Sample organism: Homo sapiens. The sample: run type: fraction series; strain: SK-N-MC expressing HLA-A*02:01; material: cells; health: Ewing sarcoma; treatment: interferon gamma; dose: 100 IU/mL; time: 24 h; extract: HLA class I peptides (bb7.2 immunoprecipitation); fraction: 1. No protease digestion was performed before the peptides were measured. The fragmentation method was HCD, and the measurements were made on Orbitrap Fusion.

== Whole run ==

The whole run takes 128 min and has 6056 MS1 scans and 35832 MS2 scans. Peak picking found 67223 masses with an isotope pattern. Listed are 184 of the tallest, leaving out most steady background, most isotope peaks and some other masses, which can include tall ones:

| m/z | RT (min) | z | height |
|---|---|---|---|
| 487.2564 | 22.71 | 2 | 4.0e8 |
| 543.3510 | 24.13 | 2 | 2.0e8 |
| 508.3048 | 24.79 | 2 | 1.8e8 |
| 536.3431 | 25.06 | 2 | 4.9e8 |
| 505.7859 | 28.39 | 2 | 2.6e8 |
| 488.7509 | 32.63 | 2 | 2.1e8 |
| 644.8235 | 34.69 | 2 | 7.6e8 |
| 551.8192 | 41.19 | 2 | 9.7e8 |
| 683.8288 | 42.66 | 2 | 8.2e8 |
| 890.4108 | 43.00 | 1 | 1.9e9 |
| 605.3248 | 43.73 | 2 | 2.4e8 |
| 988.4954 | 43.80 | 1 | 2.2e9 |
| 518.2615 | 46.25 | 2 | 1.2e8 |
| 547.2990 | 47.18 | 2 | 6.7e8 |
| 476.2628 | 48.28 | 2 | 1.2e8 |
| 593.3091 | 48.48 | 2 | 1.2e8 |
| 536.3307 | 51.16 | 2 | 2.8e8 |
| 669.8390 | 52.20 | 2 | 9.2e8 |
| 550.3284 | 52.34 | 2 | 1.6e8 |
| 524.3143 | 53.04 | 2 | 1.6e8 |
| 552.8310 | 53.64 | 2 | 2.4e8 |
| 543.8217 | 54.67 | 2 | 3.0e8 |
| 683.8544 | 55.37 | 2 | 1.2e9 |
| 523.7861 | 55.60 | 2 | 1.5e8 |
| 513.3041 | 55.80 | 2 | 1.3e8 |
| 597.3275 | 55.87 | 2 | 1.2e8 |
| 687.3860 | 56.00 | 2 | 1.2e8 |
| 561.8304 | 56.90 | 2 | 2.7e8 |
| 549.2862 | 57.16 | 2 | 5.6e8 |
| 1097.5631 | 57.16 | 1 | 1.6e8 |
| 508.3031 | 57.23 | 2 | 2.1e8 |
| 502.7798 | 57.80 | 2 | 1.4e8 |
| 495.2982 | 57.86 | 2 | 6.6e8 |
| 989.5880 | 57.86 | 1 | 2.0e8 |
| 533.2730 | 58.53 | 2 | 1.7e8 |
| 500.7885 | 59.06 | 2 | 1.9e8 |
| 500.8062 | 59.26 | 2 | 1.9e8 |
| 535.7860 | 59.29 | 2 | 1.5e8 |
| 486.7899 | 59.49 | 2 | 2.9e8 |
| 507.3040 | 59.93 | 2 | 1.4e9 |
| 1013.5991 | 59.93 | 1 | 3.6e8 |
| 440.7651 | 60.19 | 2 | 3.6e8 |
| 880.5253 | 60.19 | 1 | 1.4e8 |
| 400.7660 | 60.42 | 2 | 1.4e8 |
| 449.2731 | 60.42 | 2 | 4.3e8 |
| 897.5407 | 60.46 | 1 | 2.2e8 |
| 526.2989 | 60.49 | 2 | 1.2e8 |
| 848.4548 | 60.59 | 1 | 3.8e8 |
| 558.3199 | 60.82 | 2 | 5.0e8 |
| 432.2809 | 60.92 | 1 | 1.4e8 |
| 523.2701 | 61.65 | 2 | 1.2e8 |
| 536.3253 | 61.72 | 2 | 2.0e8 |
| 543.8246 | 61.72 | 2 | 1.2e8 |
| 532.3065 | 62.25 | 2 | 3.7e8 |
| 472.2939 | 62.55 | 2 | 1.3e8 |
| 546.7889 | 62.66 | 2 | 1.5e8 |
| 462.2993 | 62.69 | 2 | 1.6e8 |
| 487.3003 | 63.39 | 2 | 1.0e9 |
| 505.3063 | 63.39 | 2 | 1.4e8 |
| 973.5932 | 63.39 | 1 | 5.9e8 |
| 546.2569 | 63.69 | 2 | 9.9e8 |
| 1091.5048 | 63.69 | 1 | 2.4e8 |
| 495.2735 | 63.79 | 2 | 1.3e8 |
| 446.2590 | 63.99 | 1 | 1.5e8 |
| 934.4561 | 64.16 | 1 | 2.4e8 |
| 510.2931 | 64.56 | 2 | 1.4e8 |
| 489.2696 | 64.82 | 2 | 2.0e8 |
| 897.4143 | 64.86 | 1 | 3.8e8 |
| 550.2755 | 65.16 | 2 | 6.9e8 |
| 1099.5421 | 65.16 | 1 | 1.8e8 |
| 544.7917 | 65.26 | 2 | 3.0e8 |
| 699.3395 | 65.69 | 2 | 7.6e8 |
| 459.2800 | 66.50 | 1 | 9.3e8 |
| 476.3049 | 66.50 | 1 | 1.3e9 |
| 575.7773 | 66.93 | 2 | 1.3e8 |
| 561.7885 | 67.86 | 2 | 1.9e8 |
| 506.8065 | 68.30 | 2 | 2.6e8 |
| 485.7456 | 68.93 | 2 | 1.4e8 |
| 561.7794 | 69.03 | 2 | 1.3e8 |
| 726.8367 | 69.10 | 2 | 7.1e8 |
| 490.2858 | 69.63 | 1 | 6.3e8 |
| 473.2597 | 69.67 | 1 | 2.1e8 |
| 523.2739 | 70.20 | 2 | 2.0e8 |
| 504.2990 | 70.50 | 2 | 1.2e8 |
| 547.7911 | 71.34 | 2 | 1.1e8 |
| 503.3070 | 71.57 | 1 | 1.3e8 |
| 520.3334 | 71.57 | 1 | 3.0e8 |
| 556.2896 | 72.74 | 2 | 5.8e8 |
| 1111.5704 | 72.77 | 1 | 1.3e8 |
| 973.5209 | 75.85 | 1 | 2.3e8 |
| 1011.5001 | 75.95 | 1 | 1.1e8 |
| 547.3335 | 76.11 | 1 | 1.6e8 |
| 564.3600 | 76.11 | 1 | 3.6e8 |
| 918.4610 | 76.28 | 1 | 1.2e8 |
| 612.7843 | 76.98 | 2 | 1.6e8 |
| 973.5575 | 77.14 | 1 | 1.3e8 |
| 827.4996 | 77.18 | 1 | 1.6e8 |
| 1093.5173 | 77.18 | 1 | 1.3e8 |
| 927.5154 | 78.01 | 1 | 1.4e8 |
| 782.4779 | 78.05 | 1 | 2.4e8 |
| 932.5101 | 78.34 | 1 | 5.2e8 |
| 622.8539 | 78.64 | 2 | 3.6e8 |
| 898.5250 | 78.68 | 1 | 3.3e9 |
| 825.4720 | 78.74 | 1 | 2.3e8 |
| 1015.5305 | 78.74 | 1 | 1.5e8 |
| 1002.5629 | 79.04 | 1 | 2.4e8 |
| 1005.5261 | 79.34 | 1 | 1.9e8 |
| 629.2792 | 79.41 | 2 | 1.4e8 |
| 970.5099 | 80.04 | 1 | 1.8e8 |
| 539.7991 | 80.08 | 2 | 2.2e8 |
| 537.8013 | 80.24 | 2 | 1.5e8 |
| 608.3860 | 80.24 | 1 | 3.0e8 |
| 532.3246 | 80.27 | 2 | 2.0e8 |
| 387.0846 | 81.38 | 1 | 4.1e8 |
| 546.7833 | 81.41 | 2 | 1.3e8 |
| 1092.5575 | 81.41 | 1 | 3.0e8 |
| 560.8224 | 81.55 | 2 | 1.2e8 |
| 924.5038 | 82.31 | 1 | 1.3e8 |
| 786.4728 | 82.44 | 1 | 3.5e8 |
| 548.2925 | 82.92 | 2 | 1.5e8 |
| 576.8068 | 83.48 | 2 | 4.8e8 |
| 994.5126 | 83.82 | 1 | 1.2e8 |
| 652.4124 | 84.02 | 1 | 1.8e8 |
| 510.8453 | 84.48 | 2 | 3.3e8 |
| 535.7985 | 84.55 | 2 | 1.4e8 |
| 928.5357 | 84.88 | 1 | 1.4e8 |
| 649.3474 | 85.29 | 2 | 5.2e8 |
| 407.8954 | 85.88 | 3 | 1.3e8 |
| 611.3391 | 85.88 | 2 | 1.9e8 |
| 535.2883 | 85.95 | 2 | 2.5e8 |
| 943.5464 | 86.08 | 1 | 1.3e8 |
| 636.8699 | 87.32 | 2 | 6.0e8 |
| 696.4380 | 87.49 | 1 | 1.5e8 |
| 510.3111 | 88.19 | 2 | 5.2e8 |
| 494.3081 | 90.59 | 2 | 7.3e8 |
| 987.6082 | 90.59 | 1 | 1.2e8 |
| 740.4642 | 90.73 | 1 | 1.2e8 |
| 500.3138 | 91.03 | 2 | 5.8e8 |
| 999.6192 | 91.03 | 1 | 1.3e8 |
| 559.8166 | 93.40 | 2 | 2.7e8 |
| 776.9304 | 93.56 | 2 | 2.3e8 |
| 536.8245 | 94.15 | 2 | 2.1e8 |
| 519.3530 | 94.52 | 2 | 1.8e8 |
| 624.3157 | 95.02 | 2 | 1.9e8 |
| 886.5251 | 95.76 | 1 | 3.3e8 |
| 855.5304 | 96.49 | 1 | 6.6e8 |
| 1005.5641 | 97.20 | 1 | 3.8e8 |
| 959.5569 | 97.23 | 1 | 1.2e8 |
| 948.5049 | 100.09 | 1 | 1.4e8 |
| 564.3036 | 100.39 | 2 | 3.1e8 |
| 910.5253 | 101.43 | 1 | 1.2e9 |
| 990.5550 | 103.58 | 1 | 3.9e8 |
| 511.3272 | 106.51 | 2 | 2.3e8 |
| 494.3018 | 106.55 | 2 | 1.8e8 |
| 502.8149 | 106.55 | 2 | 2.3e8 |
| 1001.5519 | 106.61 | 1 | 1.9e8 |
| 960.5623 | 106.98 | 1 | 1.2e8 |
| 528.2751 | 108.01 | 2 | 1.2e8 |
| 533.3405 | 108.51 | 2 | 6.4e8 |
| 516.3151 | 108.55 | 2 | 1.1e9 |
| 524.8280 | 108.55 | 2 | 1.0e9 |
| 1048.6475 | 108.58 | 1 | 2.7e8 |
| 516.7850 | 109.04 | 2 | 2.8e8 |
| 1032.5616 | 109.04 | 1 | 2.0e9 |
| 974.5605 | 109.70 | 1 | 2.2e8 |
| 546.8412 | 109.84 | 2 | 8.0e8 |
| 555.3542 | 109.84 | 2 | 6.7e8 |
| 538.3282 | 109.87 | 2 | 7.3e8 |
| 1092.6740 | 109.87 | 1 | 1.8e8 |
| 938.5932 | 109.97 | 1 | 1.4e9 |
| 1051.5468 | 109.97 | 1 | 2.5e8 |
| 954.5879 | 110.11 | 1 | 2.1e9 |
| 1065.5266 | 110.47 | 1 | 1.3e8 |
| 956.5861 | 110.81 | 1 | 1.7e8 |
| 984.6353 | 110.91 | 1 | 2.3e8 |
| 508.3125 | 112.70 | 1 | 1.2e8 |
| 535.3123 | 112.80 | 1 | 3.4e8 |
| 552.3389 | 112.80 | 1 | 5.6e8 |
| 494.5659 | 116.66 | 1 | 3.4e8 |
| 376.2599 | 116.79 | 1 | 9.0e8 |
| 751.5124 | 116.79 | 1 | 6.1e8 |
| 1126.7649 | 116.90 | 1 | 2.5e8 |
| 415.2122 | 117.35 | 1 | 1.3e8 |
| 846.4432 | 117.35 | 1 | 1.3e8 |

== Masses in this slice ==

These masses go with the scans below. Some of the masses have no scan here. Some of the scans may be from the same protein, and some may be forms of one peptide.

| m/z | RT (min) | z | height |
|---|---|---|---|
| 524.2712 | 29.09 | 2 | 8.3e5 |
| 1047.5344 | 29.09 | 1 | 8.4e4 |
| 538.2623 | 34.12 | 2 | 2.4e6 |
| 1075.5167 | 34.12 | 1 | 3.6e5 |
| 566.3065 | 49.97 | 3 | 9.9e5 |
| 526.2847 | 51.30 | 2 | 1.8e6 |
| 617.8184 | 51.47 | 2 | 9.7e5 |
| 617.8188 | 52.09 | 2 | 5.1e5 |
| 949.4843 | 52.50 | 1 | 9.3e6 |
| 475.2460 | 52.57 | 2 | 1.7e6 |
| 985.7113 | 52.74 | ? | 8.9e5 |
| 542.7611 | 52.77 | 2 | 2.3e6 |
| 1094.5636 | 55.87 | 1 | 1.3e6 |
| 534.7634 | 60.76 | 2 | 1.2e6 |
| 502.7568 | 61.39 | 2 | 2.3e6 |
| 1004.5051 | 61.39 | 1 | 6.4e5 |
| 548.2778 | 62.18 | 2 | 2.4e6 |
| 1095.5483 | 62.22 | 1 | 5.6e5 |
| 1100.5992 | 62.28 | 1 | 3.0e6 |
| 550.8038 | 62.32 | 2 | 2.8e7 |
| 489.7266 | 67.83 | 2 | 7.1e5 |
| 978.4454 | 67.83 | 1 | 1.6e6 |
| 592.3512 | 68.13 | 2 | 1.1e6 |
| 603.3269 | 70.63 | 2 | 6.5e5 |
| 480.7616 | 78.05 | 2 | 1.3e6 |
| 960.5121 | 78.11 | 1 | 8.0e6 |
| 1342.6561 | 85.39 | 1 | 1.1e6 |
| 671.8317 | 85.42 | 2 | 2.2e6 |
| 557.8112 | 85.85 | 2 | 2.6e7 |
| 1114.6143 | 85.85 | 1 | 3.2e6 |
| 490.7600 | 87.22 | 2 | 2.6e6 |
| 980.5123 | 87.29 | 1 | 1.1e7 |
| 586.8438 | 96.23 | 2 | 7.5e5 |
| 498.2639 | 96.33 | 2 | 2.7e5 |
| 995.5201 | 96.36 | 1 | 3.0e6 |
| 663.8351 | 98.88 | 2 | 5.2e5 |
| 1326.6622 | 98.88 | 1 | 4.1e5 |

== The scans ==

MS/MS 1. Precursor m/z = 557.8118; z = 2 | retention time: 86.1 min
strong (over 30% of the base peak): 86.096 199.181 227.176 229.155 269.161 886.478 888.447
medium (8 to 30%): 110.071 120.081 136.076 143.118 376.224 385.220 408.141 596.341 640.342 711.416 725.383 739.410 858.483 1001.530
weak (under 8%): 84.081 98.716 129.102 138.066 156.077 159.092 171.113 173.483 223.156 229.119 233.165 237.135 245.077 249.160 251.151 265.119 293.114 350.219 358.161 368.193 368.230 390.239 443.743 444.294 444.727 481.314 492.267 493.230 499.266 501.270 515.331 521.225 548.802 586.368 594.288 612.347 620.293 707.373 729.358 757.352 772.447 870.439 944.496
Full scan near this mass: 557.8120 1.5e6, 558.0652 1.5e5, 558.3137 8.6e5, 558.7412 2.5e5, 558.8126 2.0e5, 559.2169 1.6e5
Proposed peptide: ILYEDLVHI (0.99)
From: Protein FAM171A2 (FAM171A2, A8MVW0)
Interpreted peaks: 86.096 (immonium L/I), 110.071 (immonium H), 136.076 (immonium Y), 199.181 (a2), 227.176 (b2), 229.119 (internal DL), 237.135 (internal VH), 245.077 (internal ED), 251.151 (y2-H2O), 265.119 (internal YE-CO), 269.161 (y2), 293.114 (internal YE), 350.219 (y3-H2O), 358.161 (internal EDL), 368.230 (y3), 390.239 (b3), 408.141 (internal YED), 444.727 (y7++), 481.314 (y4), 492.267 (b8++), 501.270 (y8++), 521.225 (internal LYED), 548.802 (prec-H2O++), 596.341 (y5), 707.373 (y6-H2O), 725.383 (y6), 870.439 (y7-H2O), 888.447 (y7), 1001.530 (y8)

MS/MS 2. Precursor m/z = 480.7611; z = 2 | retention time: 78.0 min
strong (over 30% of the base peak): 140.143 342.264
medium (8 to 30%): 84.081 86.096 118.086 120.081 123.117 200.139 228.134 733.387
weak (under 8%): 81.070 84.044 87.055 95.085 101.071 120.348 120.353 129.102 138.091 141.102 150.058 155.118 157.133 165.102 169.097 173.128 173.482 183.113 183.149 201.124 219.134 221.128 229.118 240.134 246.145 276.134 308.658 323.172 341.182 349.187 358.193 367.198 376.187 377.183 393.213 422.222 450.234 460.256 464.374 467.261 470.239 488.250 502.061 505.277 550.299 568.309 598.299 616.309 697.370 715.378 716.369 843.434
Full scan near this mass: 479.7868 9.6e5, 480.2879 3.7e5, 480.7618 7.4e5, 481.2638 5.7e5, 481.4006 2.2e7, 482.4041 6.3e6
Proposed peptide: NLPAATFQV (0.99)
From: UDP-galactose translocator (SLC35A2, P78381)
Interpreted peaks: 84.044 (immonium Q-NH3), 86.096 (immonium L/I), 87.055 (a1), 101.071 (immonium Q), 118.086 (y1), 120.081 (immonium F), 200.139 (a2), 228.134 (b2), 229.118 (y2-NH3), 240.134 (internal PAA), 246.145 (y2), 341.182 (internal PAAT), 376.187 (y3-NH3), 377.183 (internal TFQ), 393.213 (y3), 450.234 (b5-NH3), 467.261 (b5), 488.250 (internal PAATF), 550.299 (b6-H2O), 568.309 (b6), 616.309 (internal PAATFQ), 697.370 (b7-H2O), 715.378 (b7), 733.387 (y7), 843.434 (b8)

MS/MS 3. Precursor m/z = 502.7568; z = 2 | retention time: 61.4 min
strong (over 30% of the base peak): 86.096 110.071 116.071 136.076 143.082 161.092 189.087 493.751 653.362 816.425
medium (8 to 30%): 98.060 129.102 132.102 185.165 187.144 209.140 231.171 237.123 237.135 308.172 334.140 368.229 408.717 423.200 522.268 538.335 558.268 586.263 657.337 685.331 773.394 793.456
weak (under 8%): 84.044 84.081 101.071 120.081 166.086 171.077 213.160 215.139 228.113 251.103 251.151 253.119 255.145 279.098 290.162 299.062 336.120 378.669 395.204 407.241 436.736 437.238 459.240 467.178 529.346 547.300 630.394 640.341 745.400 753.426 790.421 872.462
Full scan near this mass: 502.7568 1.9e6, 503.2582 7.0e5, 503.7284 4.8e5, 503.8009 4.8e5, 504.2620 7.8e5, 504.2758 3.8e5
Proposed peptide: STYDGLHVI (0.99)
From: CNK3/IPCEF1 fusion protein (CNK3/IPCEF1, G9CGD6) (or a close relative)
Interpreted peaks: 86.096 (immonium L/I), 110.071 (immonium H), 132.102 (y1), 136.076 (immonium Y), 161.092 (a2), 171.077 (b2-H2O), 189.087 (b2), 209.140 (internal HV-CO), 213.160 (y2-H2O), 231.171 (y2), 237.135 (internal HV), 251.103 (internal YD-CO), 251.151 (internal LH), 279.098 (internal YD), 308.172 (internal GLH), 334.140 (b3-H2O), 336.120 (internal YDG), 368.229 (y3), 378.669 (b7-H2O++), 407.241 (internal GLHV), 408.717 (y7++), 423.200 (internal DGLH), 459.240 (y8++), 467.178 (b4), 493.751 (prec-H2O++), 538.335 (y5), 653.362 (y6), 816.425 (y7)

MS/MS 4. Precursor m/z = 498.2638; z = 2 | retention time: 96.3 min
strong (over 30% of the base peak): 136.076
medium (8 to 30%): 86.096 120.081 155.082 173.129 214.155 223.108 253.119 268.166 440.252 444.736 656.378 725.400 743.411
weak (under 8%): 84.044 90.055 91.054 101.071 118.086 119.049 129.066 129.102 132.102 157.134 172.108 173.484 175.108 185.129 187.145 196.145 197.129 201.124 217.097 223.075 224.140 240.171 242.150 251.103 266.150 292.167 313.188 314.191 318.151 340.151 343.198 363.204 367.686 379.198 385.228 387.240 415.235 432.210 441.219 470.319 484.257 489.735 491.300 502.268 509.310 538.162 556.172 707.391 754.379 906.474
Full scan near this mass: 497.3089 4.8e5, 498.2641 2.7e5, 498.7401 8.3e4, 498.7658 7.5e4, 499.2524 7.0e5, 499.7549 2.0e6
Proposed peptide: QLPGLFSYA (0.99)
From: Mitochondrial carrier homolog 2 (MTCH2, Q9Y6C9)
Interpreted peaks: 84.044 (immonium Q-NH3), 86.096 (immonium L/I), 90.055 (y1), 101.071 (a1), 120.081 (immonium F), 136.076 (immonium Y), 155.082 (internal PG), 214.155 (a2), 223.108 (internal SY-CO), 224.140 (b2-H2O), 242.150 (b2), 251.103 (internal SY), 253.119 (y2), 268.166 (internal LPG), 340.151 (y3), 379.198 (b4-NH3), 415.235 (internal PGLF), 491.300 (b5-H2O), 502.268 (internal PGLFS), 509.310 (b5), 656.378 (b6), 725.400 (b7-H2O), 743.411 (b7), 754.379 (y7), 906.474 (b8)

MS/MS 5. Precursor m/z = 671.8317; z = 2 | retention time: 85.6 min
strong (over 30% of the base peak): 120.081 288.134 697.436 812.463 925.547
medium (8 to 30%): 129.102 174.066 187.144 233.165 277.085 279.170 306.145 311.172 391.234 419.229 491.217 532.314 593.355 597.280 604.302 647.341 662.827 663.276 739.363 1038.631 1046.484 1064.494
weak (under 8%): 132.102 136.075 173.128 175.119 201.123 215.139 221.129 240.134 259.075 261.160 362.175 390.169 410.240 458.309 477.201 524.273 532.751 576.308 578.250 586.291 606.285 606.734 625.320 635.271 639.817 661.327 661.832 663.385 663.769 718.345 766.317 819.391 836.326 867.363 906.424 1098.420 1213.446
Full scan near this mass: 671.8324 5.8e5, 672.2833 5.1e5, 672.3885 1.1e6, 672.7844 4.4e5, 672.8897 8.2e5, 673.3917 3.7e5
Proposed peptide: TLM[Oxidation]EINTSGTFL (0.99)
From: DNA replication complex GINS protein PSF2 (GINS2, Q9Y248)
Interpreted peaks: 120.081 (immonium F), 132.102 (y1), 187.144 (a2), 215.139 (b2), 261.160 (y2-H2O), 279.170 (y2), 288.134 (internal GTF-H2O), 306.145 (internal GTF), 362.175 (b3), 390.169 (internal LM[Oxidation]E), 419.229 (y4-H2O), 491.217 (b4), 524.273 (y5), 576.308 (a5), 586.291 (b5-H2O), 604.302 (b5), 625.320 (y6), 662.827 (prec-H2O++), 718.345 (b6), 739.363 (y7), 819.391 (b7), 906.424 (b8), 1046.484 (b10-H2O), 1064.494 (b10)

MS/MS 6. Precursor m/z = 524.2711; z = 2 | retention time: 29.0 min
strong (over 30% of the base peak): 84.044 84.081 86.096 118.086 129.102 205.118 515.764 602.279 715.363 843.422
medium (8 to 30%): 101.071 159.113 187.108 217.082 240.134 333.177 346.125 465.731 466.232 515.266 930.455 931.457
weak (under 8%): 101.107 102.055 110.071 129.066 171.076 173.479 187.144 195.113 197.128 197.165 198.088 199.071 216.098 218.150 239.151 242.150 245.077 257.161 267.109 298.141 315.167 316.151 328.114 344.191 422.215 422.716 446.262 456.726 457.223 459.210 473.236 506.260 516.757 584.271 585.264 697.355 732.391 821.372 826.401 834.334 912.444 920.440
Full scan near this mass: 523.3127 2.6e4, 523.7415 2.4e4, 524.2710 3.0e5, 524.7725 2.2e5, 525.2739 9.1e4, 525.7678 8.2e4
Proposed peptide: KQSEELQSV (0.99)
From: Centromere protein O (CENPO, Q9BU64)
Interpreted peaks: 84.044 (immonium E-H2O), 84.081 (immonium K-NH3), 86.096 (immonium L/I), 101.071 (immonium Q), 101.107 (a1), 102.055 (immonium E), 118.086 (y1), 187.108 (y2-H2O), 198.088 (internal QS-H2O), 199.071 (internal SE-H2O), 205.118 (y2), 216.098 (internal QS), 217.082 (internal SE), 239.151 (b2-H2O), 240.134 (b2-NH3), 242.150 (internal LQ), 257.161 (b2), 315.167 (y3-H2O), 316.151 (y3-NH3), 328.114 (internal SEE-H2O), 333.177 (y3), 344.191 (b3), 346.125 (internal SEE), 422.215 (b7++), 446.262 (y4), 456.726 (b8-H2O++), 457.223 (b8-H2O++ 13C), 459.210 (internal SEEL), 465.731 (b8++), 466.232 (b8++ 13C), 473.236 (b4), 515.266 (prec-H2O++), 515.764 (prec-H2O++ 13C), 584.271 (b5-H2O), 602.279 (b5), 697.355 (b6-H2O), 715.363 (b6), 826.401 (b7-NH3), 843.422 (b7), 912.444 (b8-H2O), 930.455 (b8), 931.457 (b8 13C)

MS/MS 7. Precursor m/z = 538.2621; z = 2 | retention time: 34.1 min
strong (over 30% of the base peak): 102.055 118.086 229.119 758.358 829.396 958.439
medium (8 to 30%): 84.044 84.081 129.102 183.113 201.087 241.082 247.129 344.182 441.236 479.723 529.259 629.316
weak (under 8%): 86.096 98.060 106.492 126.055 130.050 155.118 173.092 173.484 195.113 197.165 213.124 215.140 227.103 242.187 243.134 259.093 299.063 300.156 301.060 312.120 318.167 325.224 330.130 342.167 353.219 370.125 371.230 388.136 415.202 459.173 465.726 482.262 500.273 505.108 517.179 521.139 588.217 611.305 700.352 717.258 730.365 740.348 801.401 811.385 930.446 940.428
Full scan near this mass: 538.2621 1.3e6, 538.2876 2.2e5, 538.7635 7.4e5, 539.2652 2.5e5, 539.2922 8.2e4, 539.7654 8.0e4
Proposed peptide: KLEEEEAEV (0.99)
From: Bromodomain-containing protein 8 (BRD8, Q9H0E9)
Interpreted peaks: 84.044 (immonium E-H2O), 84.081 (immonium K-NH3), 86.096 (immonium L/I), 102.055 (immonium E), 118.086 (y1), 173.092 (internal EA-CO), 201.087 (internal EA), 215.140 (internal LE-CO), 229.119 (y2-H2O), 241.082 (internal EE-H2O), 242.187 (b2), 243.134 (internal LE), 247.129 (y2), 259.093 (internal EE), 300.156 (y3-H2O), 312.120 (internal EEA-H2O), 318.167 (y3), 330.130 (internal EEA), 353.219 (b3-H2O), 370.125 (internal EEE-H2O), 371.230 (b3), 388.136 (internal EEE), 415.202 (b7++), 459.173 (internal EEEA), 479.723 (b8++), 482.262 (b4-H2O), 500.273 (b4), 517.179 (internal EEEE), 529.259 (prec-H2O++), 611.305 (b5-H2O), 629.316 (b5), 730.365 (a6), 740.348 (b6-H2O), 758.358 (b6), 801.401 (a7), 811.385 (b7-H2O), 829.396 (b7), 930.446 (a8), 940.428 (b8-H2O), 958.439 (b8)

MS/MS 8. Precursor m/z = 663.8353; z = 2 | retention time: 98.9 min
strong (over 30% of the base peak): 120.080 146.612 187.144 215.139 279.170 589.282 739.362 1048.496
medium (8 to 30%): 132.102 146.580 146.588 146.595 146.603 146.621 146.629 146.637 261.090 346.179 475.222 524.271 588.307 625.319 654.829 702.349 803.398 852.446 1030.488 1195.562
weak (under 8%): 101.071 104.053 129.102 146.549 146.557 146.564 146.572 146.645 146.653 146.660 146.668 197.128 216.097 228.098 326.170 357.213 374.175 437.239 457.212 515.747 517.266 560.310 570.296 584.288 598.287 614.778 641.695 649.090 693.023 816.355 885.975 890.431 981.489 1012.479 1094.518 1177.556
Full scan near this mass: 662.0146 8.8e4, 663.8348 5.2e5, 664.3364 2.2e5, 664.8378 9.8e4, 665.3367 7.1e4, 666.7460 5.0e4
Relative to scan 5, this peptide measures about 15.99 Da lighter. Shared peaks include scan 5's b2, y1, y2, y5, y6 and y7. Shifted by that mass: that scan's b3 to 346.179, b4 to 475.222, b5 to 588.307, b6 to 702.349, b7 to 803.398.
Proposed peptide: TLMEINTSGTFL (0.99)
From: DNA replication complex GINS protein PSF2 (GINS2, Q9Y248)
Interpreted peaks: 104.053 (immonium M), 120.080 (immonium F), 132.102 (y1), 187.144 (a2), 197.128 (b2-H2O), 215.139 (b2), 216.097 (internal NT), 261.090 (internal ME), 279.170 (y2), 346.179 (b3), 374.175 (internal LME), 437.239 (y4), 457.212 (b4-H2O), 475.222 (b4), 524.271 (y5), 560.310 (a5), 570.296 (b5-H2O), 588.307 (b5), 625.319 (y6), 654.829 (prec-H2O++), 702.349 (b6), 739.362 (y7), 803.398 (b7), 852.446 (y8), 890.431 (b8), 981.489 (y9), 1030.488 (b10-H2O), 1048.496 (b10), 1094.518 (y10-H2O), 1177.556 (b11-H2O), 1195.562 (b11)

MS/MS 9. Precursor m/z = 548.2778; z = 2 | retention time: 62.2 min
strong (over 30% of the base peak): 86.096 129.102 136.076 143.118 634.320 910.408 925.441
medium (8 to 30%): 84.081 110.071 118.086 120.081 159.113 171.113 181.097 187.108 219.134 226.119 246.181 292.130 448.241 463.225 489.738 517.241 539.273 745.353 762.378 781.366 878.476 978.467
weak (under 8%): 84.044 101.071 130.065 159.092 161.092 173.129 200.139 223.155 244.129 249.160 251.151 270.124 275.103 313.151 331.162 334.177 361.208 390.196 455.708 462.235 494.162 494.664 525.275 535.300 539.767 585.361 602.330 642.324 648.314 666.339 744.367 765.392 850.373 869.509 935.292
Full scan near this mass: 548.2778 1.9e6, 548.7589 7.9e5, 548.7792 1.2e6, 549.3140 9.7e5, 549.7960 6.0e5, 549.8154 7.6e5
Proposed peptide: GLYQWSDKV (0.99)
From: Leishmanolysin-like peptidase (LMLN, Q96KR4)
Interpreted peaks: 84.044 (immonium Q-NH3), 84.081 (immonium K-NH3), 86.096 (immonium L/I), 101.071 (immonium Q), 118.086 (y1), 136.076 (immonium Y), 143.118 (a2), 159.092 (immonium W), 171.113 (b2), 244.129 (internal DK), 246.181 (y2), 292.130 (internal YQ), 313.151 (internal SDK-H2O), 331.162 (internal SDK), 334.177 (b3), 361.208 (y3), 448.241 (y4), 462.235 (b4), 463.225 (y7++), 489.738 (b8++), 517.241 (internal WSDK), 539.273 (prec-H2O++), 539.767 (prec-NH3++), 634.320 (y5), 648.314 (b5), 744.367 (y6-H2O), 745.353 (y6-NH3), 762.378 (y6), 850.373 (b7), 925.441 (y7), 978.467 (b8)

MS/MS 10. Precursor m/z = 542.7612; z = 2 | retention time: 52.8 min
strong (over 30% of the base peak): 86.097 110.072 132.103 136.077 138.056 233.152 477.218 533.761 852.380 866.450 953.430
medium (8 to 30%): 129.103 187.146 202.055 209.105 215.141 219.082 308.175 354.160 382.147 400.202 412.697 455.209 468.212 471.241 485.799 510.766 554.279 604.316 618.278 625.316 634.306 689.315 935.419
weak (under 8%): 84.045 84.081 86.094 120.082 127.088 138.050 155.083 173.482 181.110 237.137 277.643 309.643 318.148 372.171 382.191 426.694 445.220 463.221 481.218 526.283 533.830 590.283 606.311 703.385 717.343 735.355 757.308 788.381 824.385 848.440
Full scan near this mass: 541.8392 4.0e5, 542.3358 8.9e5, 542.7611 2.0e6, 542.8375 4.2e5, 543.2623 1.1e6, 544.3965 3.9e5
Proposed peptide: AM[Oxidation]YVHAYTL (0.99)
From: Proteasome subunit alpha type-3 (PSMA3, P25788)
Interpreted peaks: 86.097 (immonium L/I), 110.072 (immonium H), 132.103 (y1), 136.077 (immonium Y), 155.083 (b2-CH4SO), 181.110 (internal HA-CO), 209.105 (internal HA), 215.141 (y2-H2O), 219.082 (b2), 233.152 (y2), 237.137 (internal VH), 308.175 (internal VHA), 309.643 (b5++), 318.148 (b3-CH4SO), 372.171 (internal HAY), 382.147 (b3), 400.202 (internal YVH), 426.694 (b7++), 468.212 (b8-H2O++), 471.241 (internal YVHA), 477.218 (b8++), 481.218 (b4), 510.766 (prec-CH4SO++), 533.761 (prec-H2O++), 554.279 (b5-CH4SO), 590.283 (a5), 604.316 (y5), 618.278 (b5), 625.316 (b6-CH4SO), 689.315 (b6), 703.385 (y6), 788.381 (b7-CH4SO), 824.385 (a7), 848.440 (y7-H2O), 852.380 (b7), 866.450 (y7), 935.419 (b8-H2O), 953.430 (b8)

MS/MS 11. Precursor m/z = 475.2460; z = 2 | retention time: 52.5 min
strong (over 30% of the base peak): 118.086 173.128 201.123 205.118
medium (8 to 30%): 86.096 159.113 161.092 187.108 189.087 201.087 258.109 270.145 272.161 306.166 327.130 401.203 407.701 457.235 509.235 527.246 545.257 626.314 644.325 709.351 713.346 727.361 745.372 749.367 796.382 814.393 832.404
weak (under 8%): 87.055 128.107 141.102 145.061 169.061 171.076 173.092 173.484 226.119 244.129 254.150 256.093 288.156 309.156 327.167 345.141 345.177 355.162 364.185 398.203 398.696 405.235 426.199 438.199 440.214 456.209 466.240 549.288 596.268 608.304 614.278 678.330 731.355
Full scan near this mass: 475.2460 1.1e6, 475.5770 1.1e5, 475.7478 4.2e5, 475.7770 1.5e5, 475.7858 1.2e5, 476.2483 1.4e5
Proposed peptide: SLAEGSVTSV (0.99)
From: X-ray repair cross-complementing protein 5 (XRCC5, P13010)
Interpreted peaks: 86.096 (immonium L/I), 118.086 (y1), 145.061 (internal GS), 161.092 (internal TS-CO), 171.076 (internal TS-H2O), 173.092 (internal AE-CO), 173.128 (a2), 187.108 (y2-H2O), 189.087 (internal TS), 201.087 (internal AE), 201.123 (b2), 205.118 (y2), 226.119 (internal GSV-H2O), 244.129 (internal GSV), 254.150 (b3-H2O), 258.109 (internal AEG), 272.161 (b3), 288.156 (y3-H2O), 306.166 (y3), 345.141 (internal AEGS), 345.177 (internal GSVT), 401.203 (b4), 405.235 (y4), 440.214 (b5-H2O), 466.240 (prec-H2O++), 527.246 (b6-H2O), 545.257 (b6), 549.288 (y6), 626.314 (b7-H2O), 644.325 (b7), 678.330 (y7), 727.361 (b8-H2O), 731.355 (y8-H2O), 745.372 (b8), 749.367 (y8), 814.393 (b9-H2O), 832.404 (b9)

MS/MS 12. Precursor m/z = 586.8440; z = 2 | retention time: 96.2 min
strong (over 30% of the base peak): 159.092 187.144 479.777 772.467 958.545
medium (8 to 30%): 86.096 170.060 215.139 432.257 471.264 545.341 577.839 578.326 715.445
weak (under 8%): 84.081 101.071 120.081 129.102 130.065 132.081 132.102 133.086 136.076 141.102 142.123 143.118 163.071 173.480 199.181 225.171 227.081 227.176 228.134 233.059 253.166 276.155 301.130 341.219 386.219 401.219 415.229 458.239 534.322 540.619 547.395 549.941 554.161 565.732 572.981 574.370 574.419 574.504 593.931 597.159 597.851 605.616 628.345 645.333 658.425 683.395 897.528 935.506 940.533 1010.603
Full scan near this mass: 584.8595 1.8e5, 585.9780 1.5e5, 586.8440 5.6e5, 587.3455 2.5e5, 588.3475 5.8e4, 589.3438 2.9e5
Proposed peptide: TLWGGLLRLGS (0.99)
From: Transmembrane protein 9B (TMEM9B, Q9NQ34)
Interpreted peaks: 86.096 (immonium L/I), 159.092 (immonium W), 163.071 (y2), 187.144 (a2), 199.181 (internal LL-CO), 215.139 (b2), 227.176 (internal LL), 228.134 (internal GGL), 276.155 (y3), 301.130 (internal WGG), 341.219 (internal GGLL), 401.219 (b3), 415.229 (y4-NH3), 432.257 (y4), 458.239 (b4), 471.264 (y9-NH3++), 479.777 (y9++), 534.322 (b10++), 545.341 (y5), 577.839 (prec-H2O++), 578.326 (prec-NH3++), 628.345 (b6), 658.425 (y6), 715.445 (y7), 772.467 (y8), 897.528 (b8), 940.533 (y9-H2O), 958.545 (y9)

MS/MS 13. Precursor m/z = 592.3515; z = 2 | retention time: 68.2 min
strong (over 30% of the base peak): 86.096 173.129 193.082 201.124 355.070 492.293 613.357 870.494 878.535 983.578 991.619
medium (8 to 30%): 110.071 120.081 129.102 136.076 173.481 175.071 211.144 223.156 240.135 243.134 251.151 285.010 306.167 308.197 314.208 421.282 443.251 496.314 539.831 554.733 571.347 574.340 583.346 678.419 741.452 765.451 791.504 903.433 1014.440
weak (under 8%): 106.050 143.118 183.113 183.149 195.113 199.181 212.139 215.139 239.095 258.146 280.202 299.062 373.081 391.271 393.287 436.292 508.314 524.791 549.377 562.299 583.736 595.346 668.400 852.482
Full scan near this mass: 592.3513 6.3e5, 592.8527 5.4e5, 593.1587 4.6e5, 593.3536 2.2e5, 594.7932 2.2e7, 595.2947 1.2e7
Proposed peptide: SLIEKPPILSS (0.99)
From: Mediator of RNA polymerase II transcription subunit 19 (MED19, A0JLT2)
Interpreted peaks: 86.096 (immonium L/I), 106.050 (y1), 173.129 (a2), 175.071 (y2-H2O), 183.113 (b2-H2O), 183.149 (internal PI-CO), 193.082 (y2), 195.113 (internal PP), 201.124 (b2), 211.144 (internal PI), 215.139 (internal IE-CO), 240.135 (internal EK-H2O), 243.134 (internal IE), 258.146 (internal EK), 306.167 (y3), 308.197 (internal PPI), 314.208 (b3), 421.282 (internal PPIL), 436.292 (internal KPPI), 443.251 (b4), 492.293 (y9++), 496.314 (b9++), 508.314 (internal PPILS), 539.831 (b10++), 571.347 (b5), 583.346 (prec-H2O++), 595.346 (y6-H2O), 613.357 (y6), 668.400 (b6), 741.452 (y7), 765.451 (b7), 852.482 (y8-H2O), 870.494 (y8), 878.535 (b8), 983.578 (y9), 991.619 (b9)

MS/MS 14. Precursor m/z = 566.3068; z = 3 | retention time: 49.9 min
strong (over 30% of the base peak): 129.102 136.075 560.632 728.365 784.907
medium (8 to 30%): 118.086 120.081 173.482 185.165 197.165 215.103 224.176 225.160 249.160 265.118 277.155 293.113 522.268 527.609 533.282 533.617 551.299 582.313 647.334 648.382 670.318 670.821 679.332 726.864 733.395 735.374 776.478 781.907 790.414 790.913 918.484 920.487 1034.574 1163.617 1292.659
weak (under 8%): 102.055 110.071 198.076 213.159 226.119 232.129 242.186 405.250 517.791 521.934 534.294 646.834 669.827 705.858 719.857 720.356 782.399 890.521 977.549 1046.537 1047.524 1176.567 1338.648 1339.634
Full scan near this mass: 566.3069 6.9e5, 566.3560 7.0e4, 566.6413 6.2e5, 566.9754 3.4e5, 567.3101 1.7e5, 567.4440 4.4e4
Proposed peptide: KLYEEGSNKRLFNV (0.99)
From: Proteasome subunit alpha type-3 (PSMA3, P25788)
Interpreted peaks: 102.055 (immonium E), 118.086 (y1), 120.081 (immonium F), 136.075 (immonium Y), 215.103 (y2-NH3), 224.176 (b2-H2O), 225.160 (b2-NH3), 232.129 (y2), 242.186 (b2), 249.160 (internal LY-CO), 265.118 (internal YE-CO), 277.155 (internal LY), 293.113 (internal YE), 405.250 (b3), 517.791 (y9++), 534.294 (b4), 560.632 (prec-NH3+++), 582.313 (y10++), 646.834 (y11++), 647.334 (y11++ 13C), 648.382 (y5), 719.857 (y12-NH3++), 720.356 (b6), 728.365 (y12++), 733.395 (b12++), 776.478 (y6), 781.907 (b13-NH3++), 784.907 (y13++), 790.414 (b13++), 890.521 (y7), 977.549 (y8), 1034.574 (y9), 1163.617 (y10), 1292.659 (y11)

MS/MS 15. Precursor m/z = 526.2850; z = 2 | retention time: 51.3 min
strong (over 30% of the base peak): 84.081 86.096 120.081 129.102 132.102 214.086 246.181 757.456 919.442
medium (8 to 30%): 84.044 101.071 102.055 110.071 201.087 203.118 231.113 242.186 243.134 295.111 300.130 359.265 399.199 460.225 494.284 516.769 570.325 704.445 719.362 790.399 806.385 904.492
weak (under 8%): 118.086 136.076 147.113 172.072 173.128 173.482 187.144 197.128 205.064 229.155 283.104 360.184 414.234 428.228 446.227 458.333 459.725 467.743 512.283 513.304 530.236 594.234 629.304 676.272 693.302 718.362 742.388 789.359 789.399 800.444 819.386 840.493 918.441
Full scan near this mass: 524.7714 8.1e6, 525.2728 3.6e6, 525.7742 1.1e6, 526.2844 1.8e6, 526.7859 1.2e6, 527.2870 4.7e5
Proposed peptide: FM[Oxidation]GNQVLKV (0.99)
From: X-ray repair cross-complementing protein 5 (XRCC5, P13010)
Interpreted peaks: 84.044 (immonium Q-NH3), 84.081 (immonium K-NH3), 86.096 (immonium L/I), 101.071 (immonium Q), 118.086 (y1), 120.081 (immonium F), 229.155 (y2-NH3), 231.113 (b2-CH4SO), 246.181 (y2), 295.111 (b2), 300.130 (internal GNQ), 359.265 (y3), 399.199 (internal GNQV), 458.333 (y4), 467.743 (b8++), 494.284 (prec-CH4SO++), 530.236 (b5-CH4SO), 594.234 (b5), 629.304 (b6-CH4SO), 676.272 (b6-NH3), 693.302 (b6), 742.388 (b7-CH4SO), 757.456 (y7), 789.359 (b7-NH3), 806.385 (b7), 840.493 (y8-CH4SO), 904.492 (y8)

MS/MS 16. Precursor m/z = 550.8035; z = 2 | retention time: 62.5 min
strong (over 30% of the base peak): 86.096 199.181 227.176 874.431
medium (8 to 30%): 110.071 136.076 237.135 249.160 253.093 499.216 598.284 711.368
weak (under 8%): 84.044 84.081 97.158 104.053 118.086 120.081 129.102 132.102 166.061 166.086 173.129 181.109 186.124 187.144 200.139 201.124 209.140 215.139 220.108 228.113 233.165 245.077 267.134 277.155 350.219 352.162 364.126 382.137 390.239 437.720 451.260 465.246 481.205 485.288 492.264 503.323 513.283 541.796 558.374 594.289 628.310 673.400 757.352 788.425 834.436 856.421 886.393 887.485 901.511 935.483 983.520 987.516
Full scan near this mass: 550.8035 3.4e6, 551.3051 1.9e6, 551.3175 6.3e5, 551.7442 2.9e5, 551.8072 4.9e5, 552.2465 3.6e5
Proposed peptide: IIYIVHDEV (0.99)
From: Proteasome subunit alpha type-3 (PSMA3, P25788)
Interpreted peaks: 84.044 (immonium E-H2O), 86.096 (immonium L/I), 110.071 (immonium H), 118.086 (y1), 136.076 (immonium Y), 199.181 (a2), 209.140 (internal VH-CO), 227.176 (b2), 237.135 (internal VH), 245.077 (internal DE), 249.160 (internal IY-CO), 253.093 (internal HD), 277.155 (internal IY), 350.219 (internal IVH), 352.162 (internal VHD), 364.126 (internal HDE-H2O), 382.137 (internal HDE), 390.239 (b3), 437.720 (y7++), 465.246 (internal IVHD), 481.205 (y4-H2O), 492.264 (b8++), 499.216 (y4), 503.323 (b4), 513.283 (internal YIVH), 541.796 (prec-H2O++), 598.284 (y5), 711.368 (y6), 856.421 (y7-H2O), 874.431 (y7), 983.520 (b8), 987.516 (y8)

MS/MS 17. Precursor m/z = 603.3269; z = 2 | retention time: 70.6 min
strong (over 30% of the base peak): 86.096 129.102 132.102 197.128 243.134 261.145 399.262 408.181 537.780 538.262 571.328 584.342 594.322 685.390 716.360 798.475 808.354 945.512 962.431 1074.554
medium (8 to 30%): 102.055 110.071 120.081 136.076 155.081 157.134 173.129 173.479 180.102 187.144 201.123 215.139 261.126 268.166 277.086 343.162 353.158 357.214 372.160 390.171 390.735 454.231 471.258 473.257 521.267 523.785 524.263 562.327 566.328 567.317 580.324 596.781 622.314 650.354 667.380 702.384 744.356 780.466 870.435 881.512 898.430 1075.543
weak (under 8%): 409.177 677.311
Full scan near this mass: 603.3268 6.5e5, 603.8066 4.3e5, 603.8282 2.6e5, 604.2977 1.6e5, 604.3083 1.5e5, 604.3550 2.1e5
Proposed peptide: KLDNLTLM[Oxidation]EI (0.99)
From: DNA replication complex GINS protein PSF2 (GINS2, Q9Y248)
Interpreted peaks: 86.096 (immonium L/I), 102.055 (immonium E), 132.102 (y1), 187.144 (internal LT-CO), 197.128 (internal LT-H2O), 215.139 (internal LT), 243.134 (y2-H2O), 261.126 (internal LM[Oxidation]), 261.145 (y2), 277.086 (internal M[Oxidation]E), 343.162 (internal LDN), 357.214 (b3), 390.171 (y3-H2O), 390.735 (b7-H2O++), 408.181 (y3), 454.231 (b4-NH3), 471.258 (b4), 473.257 (b8++), 521.267 (y4), 537.780 (b9++), 566.328 (b5-H2O), 567.317 (b5-NH3), 571.328 (prec-CH4SO++), 584.342 (b5), 594.322 (prec-H2O++), 622.314 (y5), 667.380 (b6-H2O), 685.390 (b6), 780.466 (b7-H2O), 798.475 (b7), 881.512 (b8-CH4SO), 945.512 (b8), 1074.554 (b9)

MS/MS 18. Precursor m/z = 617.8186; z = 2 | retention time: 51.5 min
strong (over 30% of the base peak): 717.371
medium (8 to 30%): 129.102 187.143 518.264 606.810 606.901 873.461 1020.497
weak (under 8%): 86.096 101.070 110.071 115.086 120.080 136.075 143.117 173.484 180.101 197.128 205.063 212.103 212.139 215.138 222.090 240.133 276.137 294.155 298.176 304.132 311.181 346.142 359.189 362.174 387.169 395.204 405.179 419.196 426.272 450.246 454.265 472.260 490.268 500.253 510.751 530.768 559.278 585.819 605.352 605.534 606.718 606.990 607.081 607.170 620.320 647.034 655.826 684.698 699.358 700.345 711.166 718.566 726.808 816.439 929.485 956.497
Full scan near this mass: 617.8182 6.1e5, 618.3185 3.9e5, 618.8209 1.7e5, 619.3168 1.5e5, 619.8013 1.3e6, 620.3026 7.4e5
Proposed peptide: TLM[Oxidation]GVPGRTMGV (0.99)
From: Eukaryotic translation initiation factor 3 subunit F (EIF3F, O00303)
Interpreted peaks: 86.096 (immonium L/I), 187.143 (a2), 197.128 (b2-H2O), 205.063 (internal M[Oxidation]G), 215.138 (b2), 298.176 (b3-CH4SO), 304.132 (internal M[Oxidation]GV), 311.181 (internal PGR), 359.189 (y7++), 362.174 (b3), 419.196 (b4), 454.265 (b5-CH4SO), 490.268 (a5), 500.253 (b5-H2O), 510.751 (y10++), 518.264 (b5), 530.768 (b10++), 559.278 (b11++), 585.819 (prec-CH4SO++), 620.320 (y6), 699.358 (y7-H2O), 700.345 (y7-NH3), 717.371 (y7), 816.439 (y8), 873.461 (y9), 929.485 (b9), 956.497 (y10-CH4SO), 1020.497 (y10)

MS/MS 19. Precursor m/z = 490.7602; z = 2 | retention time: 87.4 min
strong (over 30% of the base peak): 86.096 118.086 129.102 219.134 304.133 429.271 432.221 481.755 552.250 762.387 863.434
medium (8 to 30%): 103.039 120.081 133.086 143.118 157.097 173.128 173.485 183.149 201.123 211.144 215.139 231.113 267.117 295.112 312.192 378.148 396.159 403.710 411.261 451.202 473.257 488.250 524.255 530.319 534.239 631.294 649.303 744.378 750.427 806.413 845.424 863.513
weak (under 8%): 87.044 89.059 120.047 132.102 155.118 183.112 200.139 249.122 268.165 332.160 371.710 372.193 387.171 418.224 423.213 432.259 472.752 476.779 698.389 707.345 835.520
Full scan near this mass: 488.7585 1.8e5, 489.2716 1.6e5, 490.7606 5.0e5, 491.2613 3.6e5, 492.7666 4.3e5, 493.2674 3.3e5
Proposed peptide: GVM[Oxidation]FTPLTV (0.99)
From: Eukaryotic translation initiation factor 3 subunit F (EIF3F, O00303)
Interpreted peaks: 86.096 (immonium L/I), 118.086 (y1), 120.081 (immonium F), 129.102 (a2), 157.097 (b2), 183.149 (internal PL-CO), 201.123 (y2-H2O), 211.144 (internal PL), 215.139 (internal LT), 219.134 (y2), 231.113 (internal FT-H2O), 249.122 (internal FT), 267.117 (internal M[Oxidation]F-CO), 295.112 (internal M[Oxidation]F), 304.133 (b3), 312.192 (internal TPL), 378.148 (internal M[Oxidation]FT-H2O), 396.159 (internal M[Oxidation]FT), 411.261 (y4-H2O), 429.271 (y4), 451.202 (b4), 481.755 (prec-H2O++), 488.250 (b5-CH4SO), 524.255 (a5), 530.319 (y5), 534.239 (b5-H2O), 552.250 (b5), 631.294 (b6-H2O), 649.303 (b6), 698.389 (b7-CH4SO), 744.378 (b7-H2O), 762.387 (b7), 806.413 (y7-H2O), 845.424 (b8-H2O), 863.434 (b8)

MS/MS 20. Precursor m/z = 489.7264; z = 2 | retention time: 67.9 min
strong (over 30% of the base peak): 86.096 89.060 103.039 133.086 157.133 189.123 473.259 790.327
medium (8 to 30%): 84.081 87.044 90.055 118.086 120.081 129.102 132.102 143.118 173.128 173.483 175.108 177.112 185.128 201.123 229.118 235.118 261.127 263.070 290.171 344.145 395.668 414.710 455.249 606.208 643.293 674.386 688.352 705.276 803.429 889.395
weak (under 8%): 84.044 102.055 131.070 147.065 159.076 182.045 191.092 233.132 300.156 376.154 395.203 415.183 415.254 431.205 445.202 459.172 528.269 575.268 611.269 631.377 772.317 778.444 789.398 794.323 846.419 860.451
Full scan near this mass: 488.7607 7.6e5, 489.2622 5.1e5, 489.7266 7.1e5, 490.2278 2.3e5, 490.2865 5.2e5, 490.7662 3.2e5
Proposed peptide: ALDDLDM[Oxidation]VA (0.99)
From: X-ray repair cross-complementing protein 5 (XRCC5, P13010)
Interpreted peaks: 86.096 (immonium L/I), 90.055 (y1), 157.133 (a2), 185.128 (b2), 189.123 (y2), 300.156 (b3), 344.145 (internal LDD), 376.154 (internal LDM[Oxidation]), 415.183 (b4), 459.172 (internal DDLD), 528.269 (b5), 643.293 (b6), 772.317 (b7-H2O), 790.327 (b7), 794.323 (y7), 889.395 (b8)

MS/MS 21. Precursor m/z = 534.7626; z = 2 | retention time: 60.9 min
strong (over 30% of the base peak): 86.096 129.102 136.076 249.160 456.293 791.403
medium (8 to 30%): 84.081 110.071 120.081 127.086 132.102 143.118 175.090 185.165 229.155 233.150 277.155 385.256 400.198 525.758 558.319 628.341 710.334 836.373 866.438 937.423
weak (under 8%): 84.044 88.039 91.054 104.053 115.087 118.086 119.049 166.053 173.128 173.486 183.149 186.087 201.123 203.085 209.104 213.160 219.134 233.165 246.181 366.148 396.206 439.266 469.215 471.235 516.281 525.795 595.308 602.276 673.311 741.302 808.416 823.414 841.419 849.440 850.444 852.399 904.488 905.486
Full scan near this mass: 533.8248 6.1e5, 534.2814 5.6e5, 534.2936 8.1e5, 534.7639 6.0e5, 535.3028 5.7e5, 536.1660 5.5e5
Relative to scan 10, the neutral mass is about 16.00 Da lighter. Recurring here: scan 10's y1, y2 and y7. Shifted by that mass: scan 10's b2 to 203.085, b3 to 366.148, b5 to 602.276, b6 to 673.311, b7 to 836.373.
Proposed peptide: AMYVHAYTL (0.99)
From: Proteasome subunit alpha type-3 (PSMA3, P25788)
Interpreted peaks: 86.096 (immonium L/I), 104.053 (immonium M), 110.071 (immonium H), 132.102 (y1), 136.076 (immonium Y), 175.090 (a2), 203.085 (b2), 233.150 (y2), 366.148 (b3), 400.198 (internal YVH), 469.215 (b8++), 471.235 (internal YVHA), 525.758 (prec-H2O++), 602.276 (b5), 673.311 (b6), 836.373 (b7), 866.438 (y7), 937.423 (b8)

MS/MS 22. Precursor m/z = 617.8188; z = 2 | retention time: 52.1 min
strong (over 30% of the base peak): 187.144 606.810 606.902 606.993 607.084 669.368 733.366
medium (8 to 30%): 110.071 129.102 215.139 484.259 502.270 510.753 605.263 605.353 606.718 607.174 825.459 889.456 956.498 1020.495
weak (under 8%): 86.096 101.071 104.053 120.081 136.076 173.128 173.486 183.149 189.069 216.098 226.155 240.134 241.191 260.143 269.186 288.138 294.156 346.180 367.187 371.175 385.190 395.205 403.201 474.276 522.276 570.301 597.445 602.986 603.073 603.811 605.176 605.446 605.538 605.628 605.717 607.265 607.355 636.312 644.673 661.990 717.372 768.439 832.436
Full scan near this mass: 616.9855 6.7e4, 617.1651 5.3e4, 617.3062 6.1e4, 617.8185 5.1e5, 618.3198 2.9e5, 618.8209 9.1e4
Same precursor as scan 18. A modification may sit on another residue here, which would move the fragments between the two sites. The peaks in common include that scan's b2, y10 and y10++.
Proposed peptide: TLMGVPGRTM[Oxidation]GV (0.90)
From: Eukaryotic translation initiation factor 3 subunit F (EIF3F, O00303)
Interpreted peaks: 86.096 (immonium L/I), 104.053 (immonium M), 187.144 (a2), 215.139 (b2), 288.138 (internal MGV), 346.180 (b3), 367.187 (y7++), 385.190 (b4-H2O), 403.201 (b4), 474.276 (a5), 484.259 (b5-H2O), 502.270 (b5), 510.753 (y10++), 636.312 (y6), 669.368 (y7-CH4SO), 733.366 (y7), 768.439 (y8-CH4SO), 825.459 (y9-CH4SO), 832.436 (y8), 889.456 (y9), 956.498 (y10-CH4SO), 1020.495 (y10)

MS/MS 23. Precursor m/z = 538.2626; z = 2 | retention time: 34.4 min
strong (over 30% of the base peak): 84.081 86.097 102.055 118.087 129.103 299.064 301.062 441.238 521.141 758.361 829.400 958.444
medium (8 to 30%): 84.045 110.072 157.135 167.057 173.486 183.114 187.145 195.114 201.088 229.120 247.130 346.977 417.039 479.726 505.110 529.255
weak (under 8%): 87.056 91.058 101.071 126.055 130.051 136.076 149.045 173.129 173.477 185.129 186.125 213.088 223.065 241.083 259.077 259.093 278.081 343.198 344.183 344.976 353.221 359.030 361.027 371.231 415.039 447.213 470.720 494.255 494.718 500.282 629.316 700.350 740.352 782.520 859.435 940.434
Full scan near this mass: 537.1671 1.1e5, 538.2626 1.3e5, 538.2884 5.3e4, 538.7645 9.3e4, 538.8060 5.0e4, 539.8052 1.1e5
Same precursor as scan 7 and at about the same time. Recurring here: scan 7's b3, b5, b6, b7, b8, b8++, y1 and y2.
Proposed peptide: KLEEEEAEV (0.99)
From: Bromodomain-containing protein 8 (BRD8, Q9H0E9)
Interpreted peaks: 84.045 (immonium E-H2O), 84.081 (immonium K-NH3), 86.097 (immonium L/I), 102.055 (immonium E), 118.087 (y1), 229.120 (y2-H2O), 247.130 (y2), 353.221 (b3-H2O), 371.231 (b3), 447.213 (y4), 470.720 (b8-H2O++), 479.726 (b8++), 529.255 (prec-H2O++), 629.316 (b5), 740.352 (b6-H2O), 758.361 (b6), 829.400 (b7), 940.434 (b8-H2O), 958.444 (b8)

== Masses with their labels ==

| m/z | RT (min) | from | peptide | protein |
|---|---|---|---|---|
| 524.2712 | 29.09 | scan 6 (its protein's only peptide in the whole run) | KQSEELQSV | CENPO (rests on one peptide) |
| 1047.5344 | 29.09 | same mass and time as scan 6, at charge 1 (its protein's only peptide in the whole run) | KQSEELQSV | CENPO (rests on one peptide) |
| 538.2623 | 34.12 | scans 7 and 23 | KLEEEEAEV | BRD8 |
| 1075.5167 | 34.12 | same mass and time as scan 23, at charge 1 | KLEEEEAEV | BRD8 |
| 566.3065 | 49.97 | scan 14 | KLYEEGSNKRLFNV | PSMA3 |
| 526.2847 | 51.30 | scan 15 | FM[Oxidation]GNQVLKV | XRCC5 |
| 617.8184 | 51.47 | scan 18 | TLM[Oxidation]GVPGRTMGV | EIF3F |
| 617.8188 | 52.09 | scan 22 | TLMGVPGRTM[Oxidation]GV | EIF3F |
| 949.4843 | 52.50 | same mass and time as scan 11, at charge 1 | SLAEGSVTSV | XRCC5 |
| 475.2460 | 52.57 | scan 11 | SLAEGSVTSV | XRCC5 |
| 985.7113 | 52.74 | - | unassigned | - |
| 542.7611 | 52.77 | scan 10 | AM[Oxidation]YVHAYTL | PSMA3 |
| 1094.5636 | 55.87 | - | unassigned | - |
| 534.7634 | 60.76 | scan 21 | AMYVHAYTL | PSMA3 |
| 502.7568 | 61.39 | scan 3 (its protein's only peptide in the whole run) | STYDGLHVI | CNK3/IPCEF1 (or a close relative) (rests on one peptide) |
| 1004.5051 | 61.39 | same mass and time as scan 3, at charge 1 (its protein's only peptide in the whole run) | STYDGLHVI | CNK3/IPCEF1 (or a close relative) (rests on one peptide) |
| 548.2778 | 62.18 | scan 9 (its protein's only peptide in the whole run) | GLYQWSDKV | LMLN (rests on one peptide) |
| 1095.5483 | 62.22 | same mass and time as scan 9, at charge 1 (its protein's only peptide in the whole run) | GLYQWSDKV | LMLN (rests on one peptide) |
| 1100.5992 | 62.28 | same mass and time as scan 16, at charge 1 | IIYIVHDEV | PSMA3 |
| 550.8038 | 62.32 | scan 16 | IIYIVHDEV | PSMA3 |
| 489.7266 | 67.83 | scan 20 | ALDDLDM[Oxidation]VA | XRCC5 |
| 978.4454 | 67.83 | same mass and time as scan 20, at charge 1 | ALDDLDM[Oxidation]VA | XRCC5 |
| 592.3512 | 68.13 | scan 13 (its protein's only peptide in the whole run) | SLIEKPPILSS | MED19 (rests on one peptide) |
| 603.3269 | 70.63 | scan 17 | KLDNLTLM[Oxidation]EI | GINS2 |
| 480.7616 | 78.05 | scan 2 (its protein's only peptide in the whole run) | NLPAATFQV | SLC35A2 (rests on one peptide) |
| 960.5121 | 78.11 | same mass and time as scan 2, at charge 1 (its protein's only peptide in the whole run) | NLPAATFQV | SLC35A2 (rests on one peptide) |
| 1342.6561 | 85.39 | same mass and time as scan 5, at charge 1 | TLM[Oxidation]EINTSGTFL | GINS2 |
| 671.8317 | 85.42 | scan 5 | TLM[Oxidation]EINTSGTFL | GINS2 |
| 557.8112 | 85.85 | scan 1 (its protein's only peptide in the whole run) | ILYEDLVHI | FAM171A2 (rests on one peptide) |
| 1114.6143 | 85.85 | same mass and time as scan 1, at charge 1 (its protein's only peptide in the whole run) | ILYEDLVHI | FAM171A2 (rests on one peptide) |
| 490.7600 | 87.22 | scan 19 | GVM[Oxidation]FTPLTV | EIF3F |
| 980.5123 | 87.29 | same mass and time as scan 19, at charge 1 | GVM[Oxidation]FTPLTV | EIF3F |
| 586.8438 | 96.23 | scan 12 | TLWGGLLRLGS | TMEM9B |
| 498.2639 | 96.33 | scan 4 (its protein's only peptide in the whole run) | QLPGLFSYA | MTCH2 (rests on one peptide) |
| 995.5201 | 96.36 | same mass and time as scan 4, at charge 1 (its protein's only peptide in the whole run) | QLPGLFSYA | MTCH2 (rests on one peptide) |
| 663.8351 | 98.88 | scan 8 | TLMEINTSGTFL | GINS2 |
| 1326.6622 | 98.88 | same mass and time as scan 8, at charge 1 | TLMEINTSGTFL | GINS2 |

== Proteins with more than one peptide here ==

- Scans 5, 8 and 17: 2 peptides of DNA replication complex GINS protein PSF2 (GINS2, Q9Y248). These scans cover residues 144-160 of its 185 residues.
- Scans 10, 14, 16 and 21: 3 peptides of Proteasome subunit alpha type-3 (PSMA3, P25788). These scans cover residues 57-70, 117-125 and 197-205 of its 255 residues.
- Scans 11, 15 and 20: 3 peptides of X-ray repair cross-complementing protein 5 (XRCC5, P13010). These scans cover residues 356-364, 383-391 and 580-589 of its 732 residues.
- Scans 18, 19 and 22: 2 peptides of Eukaryotic translation initiation factor 3 subunit F (EIF3F, O00303). These scans cover residues 219-237 of its 357 residues.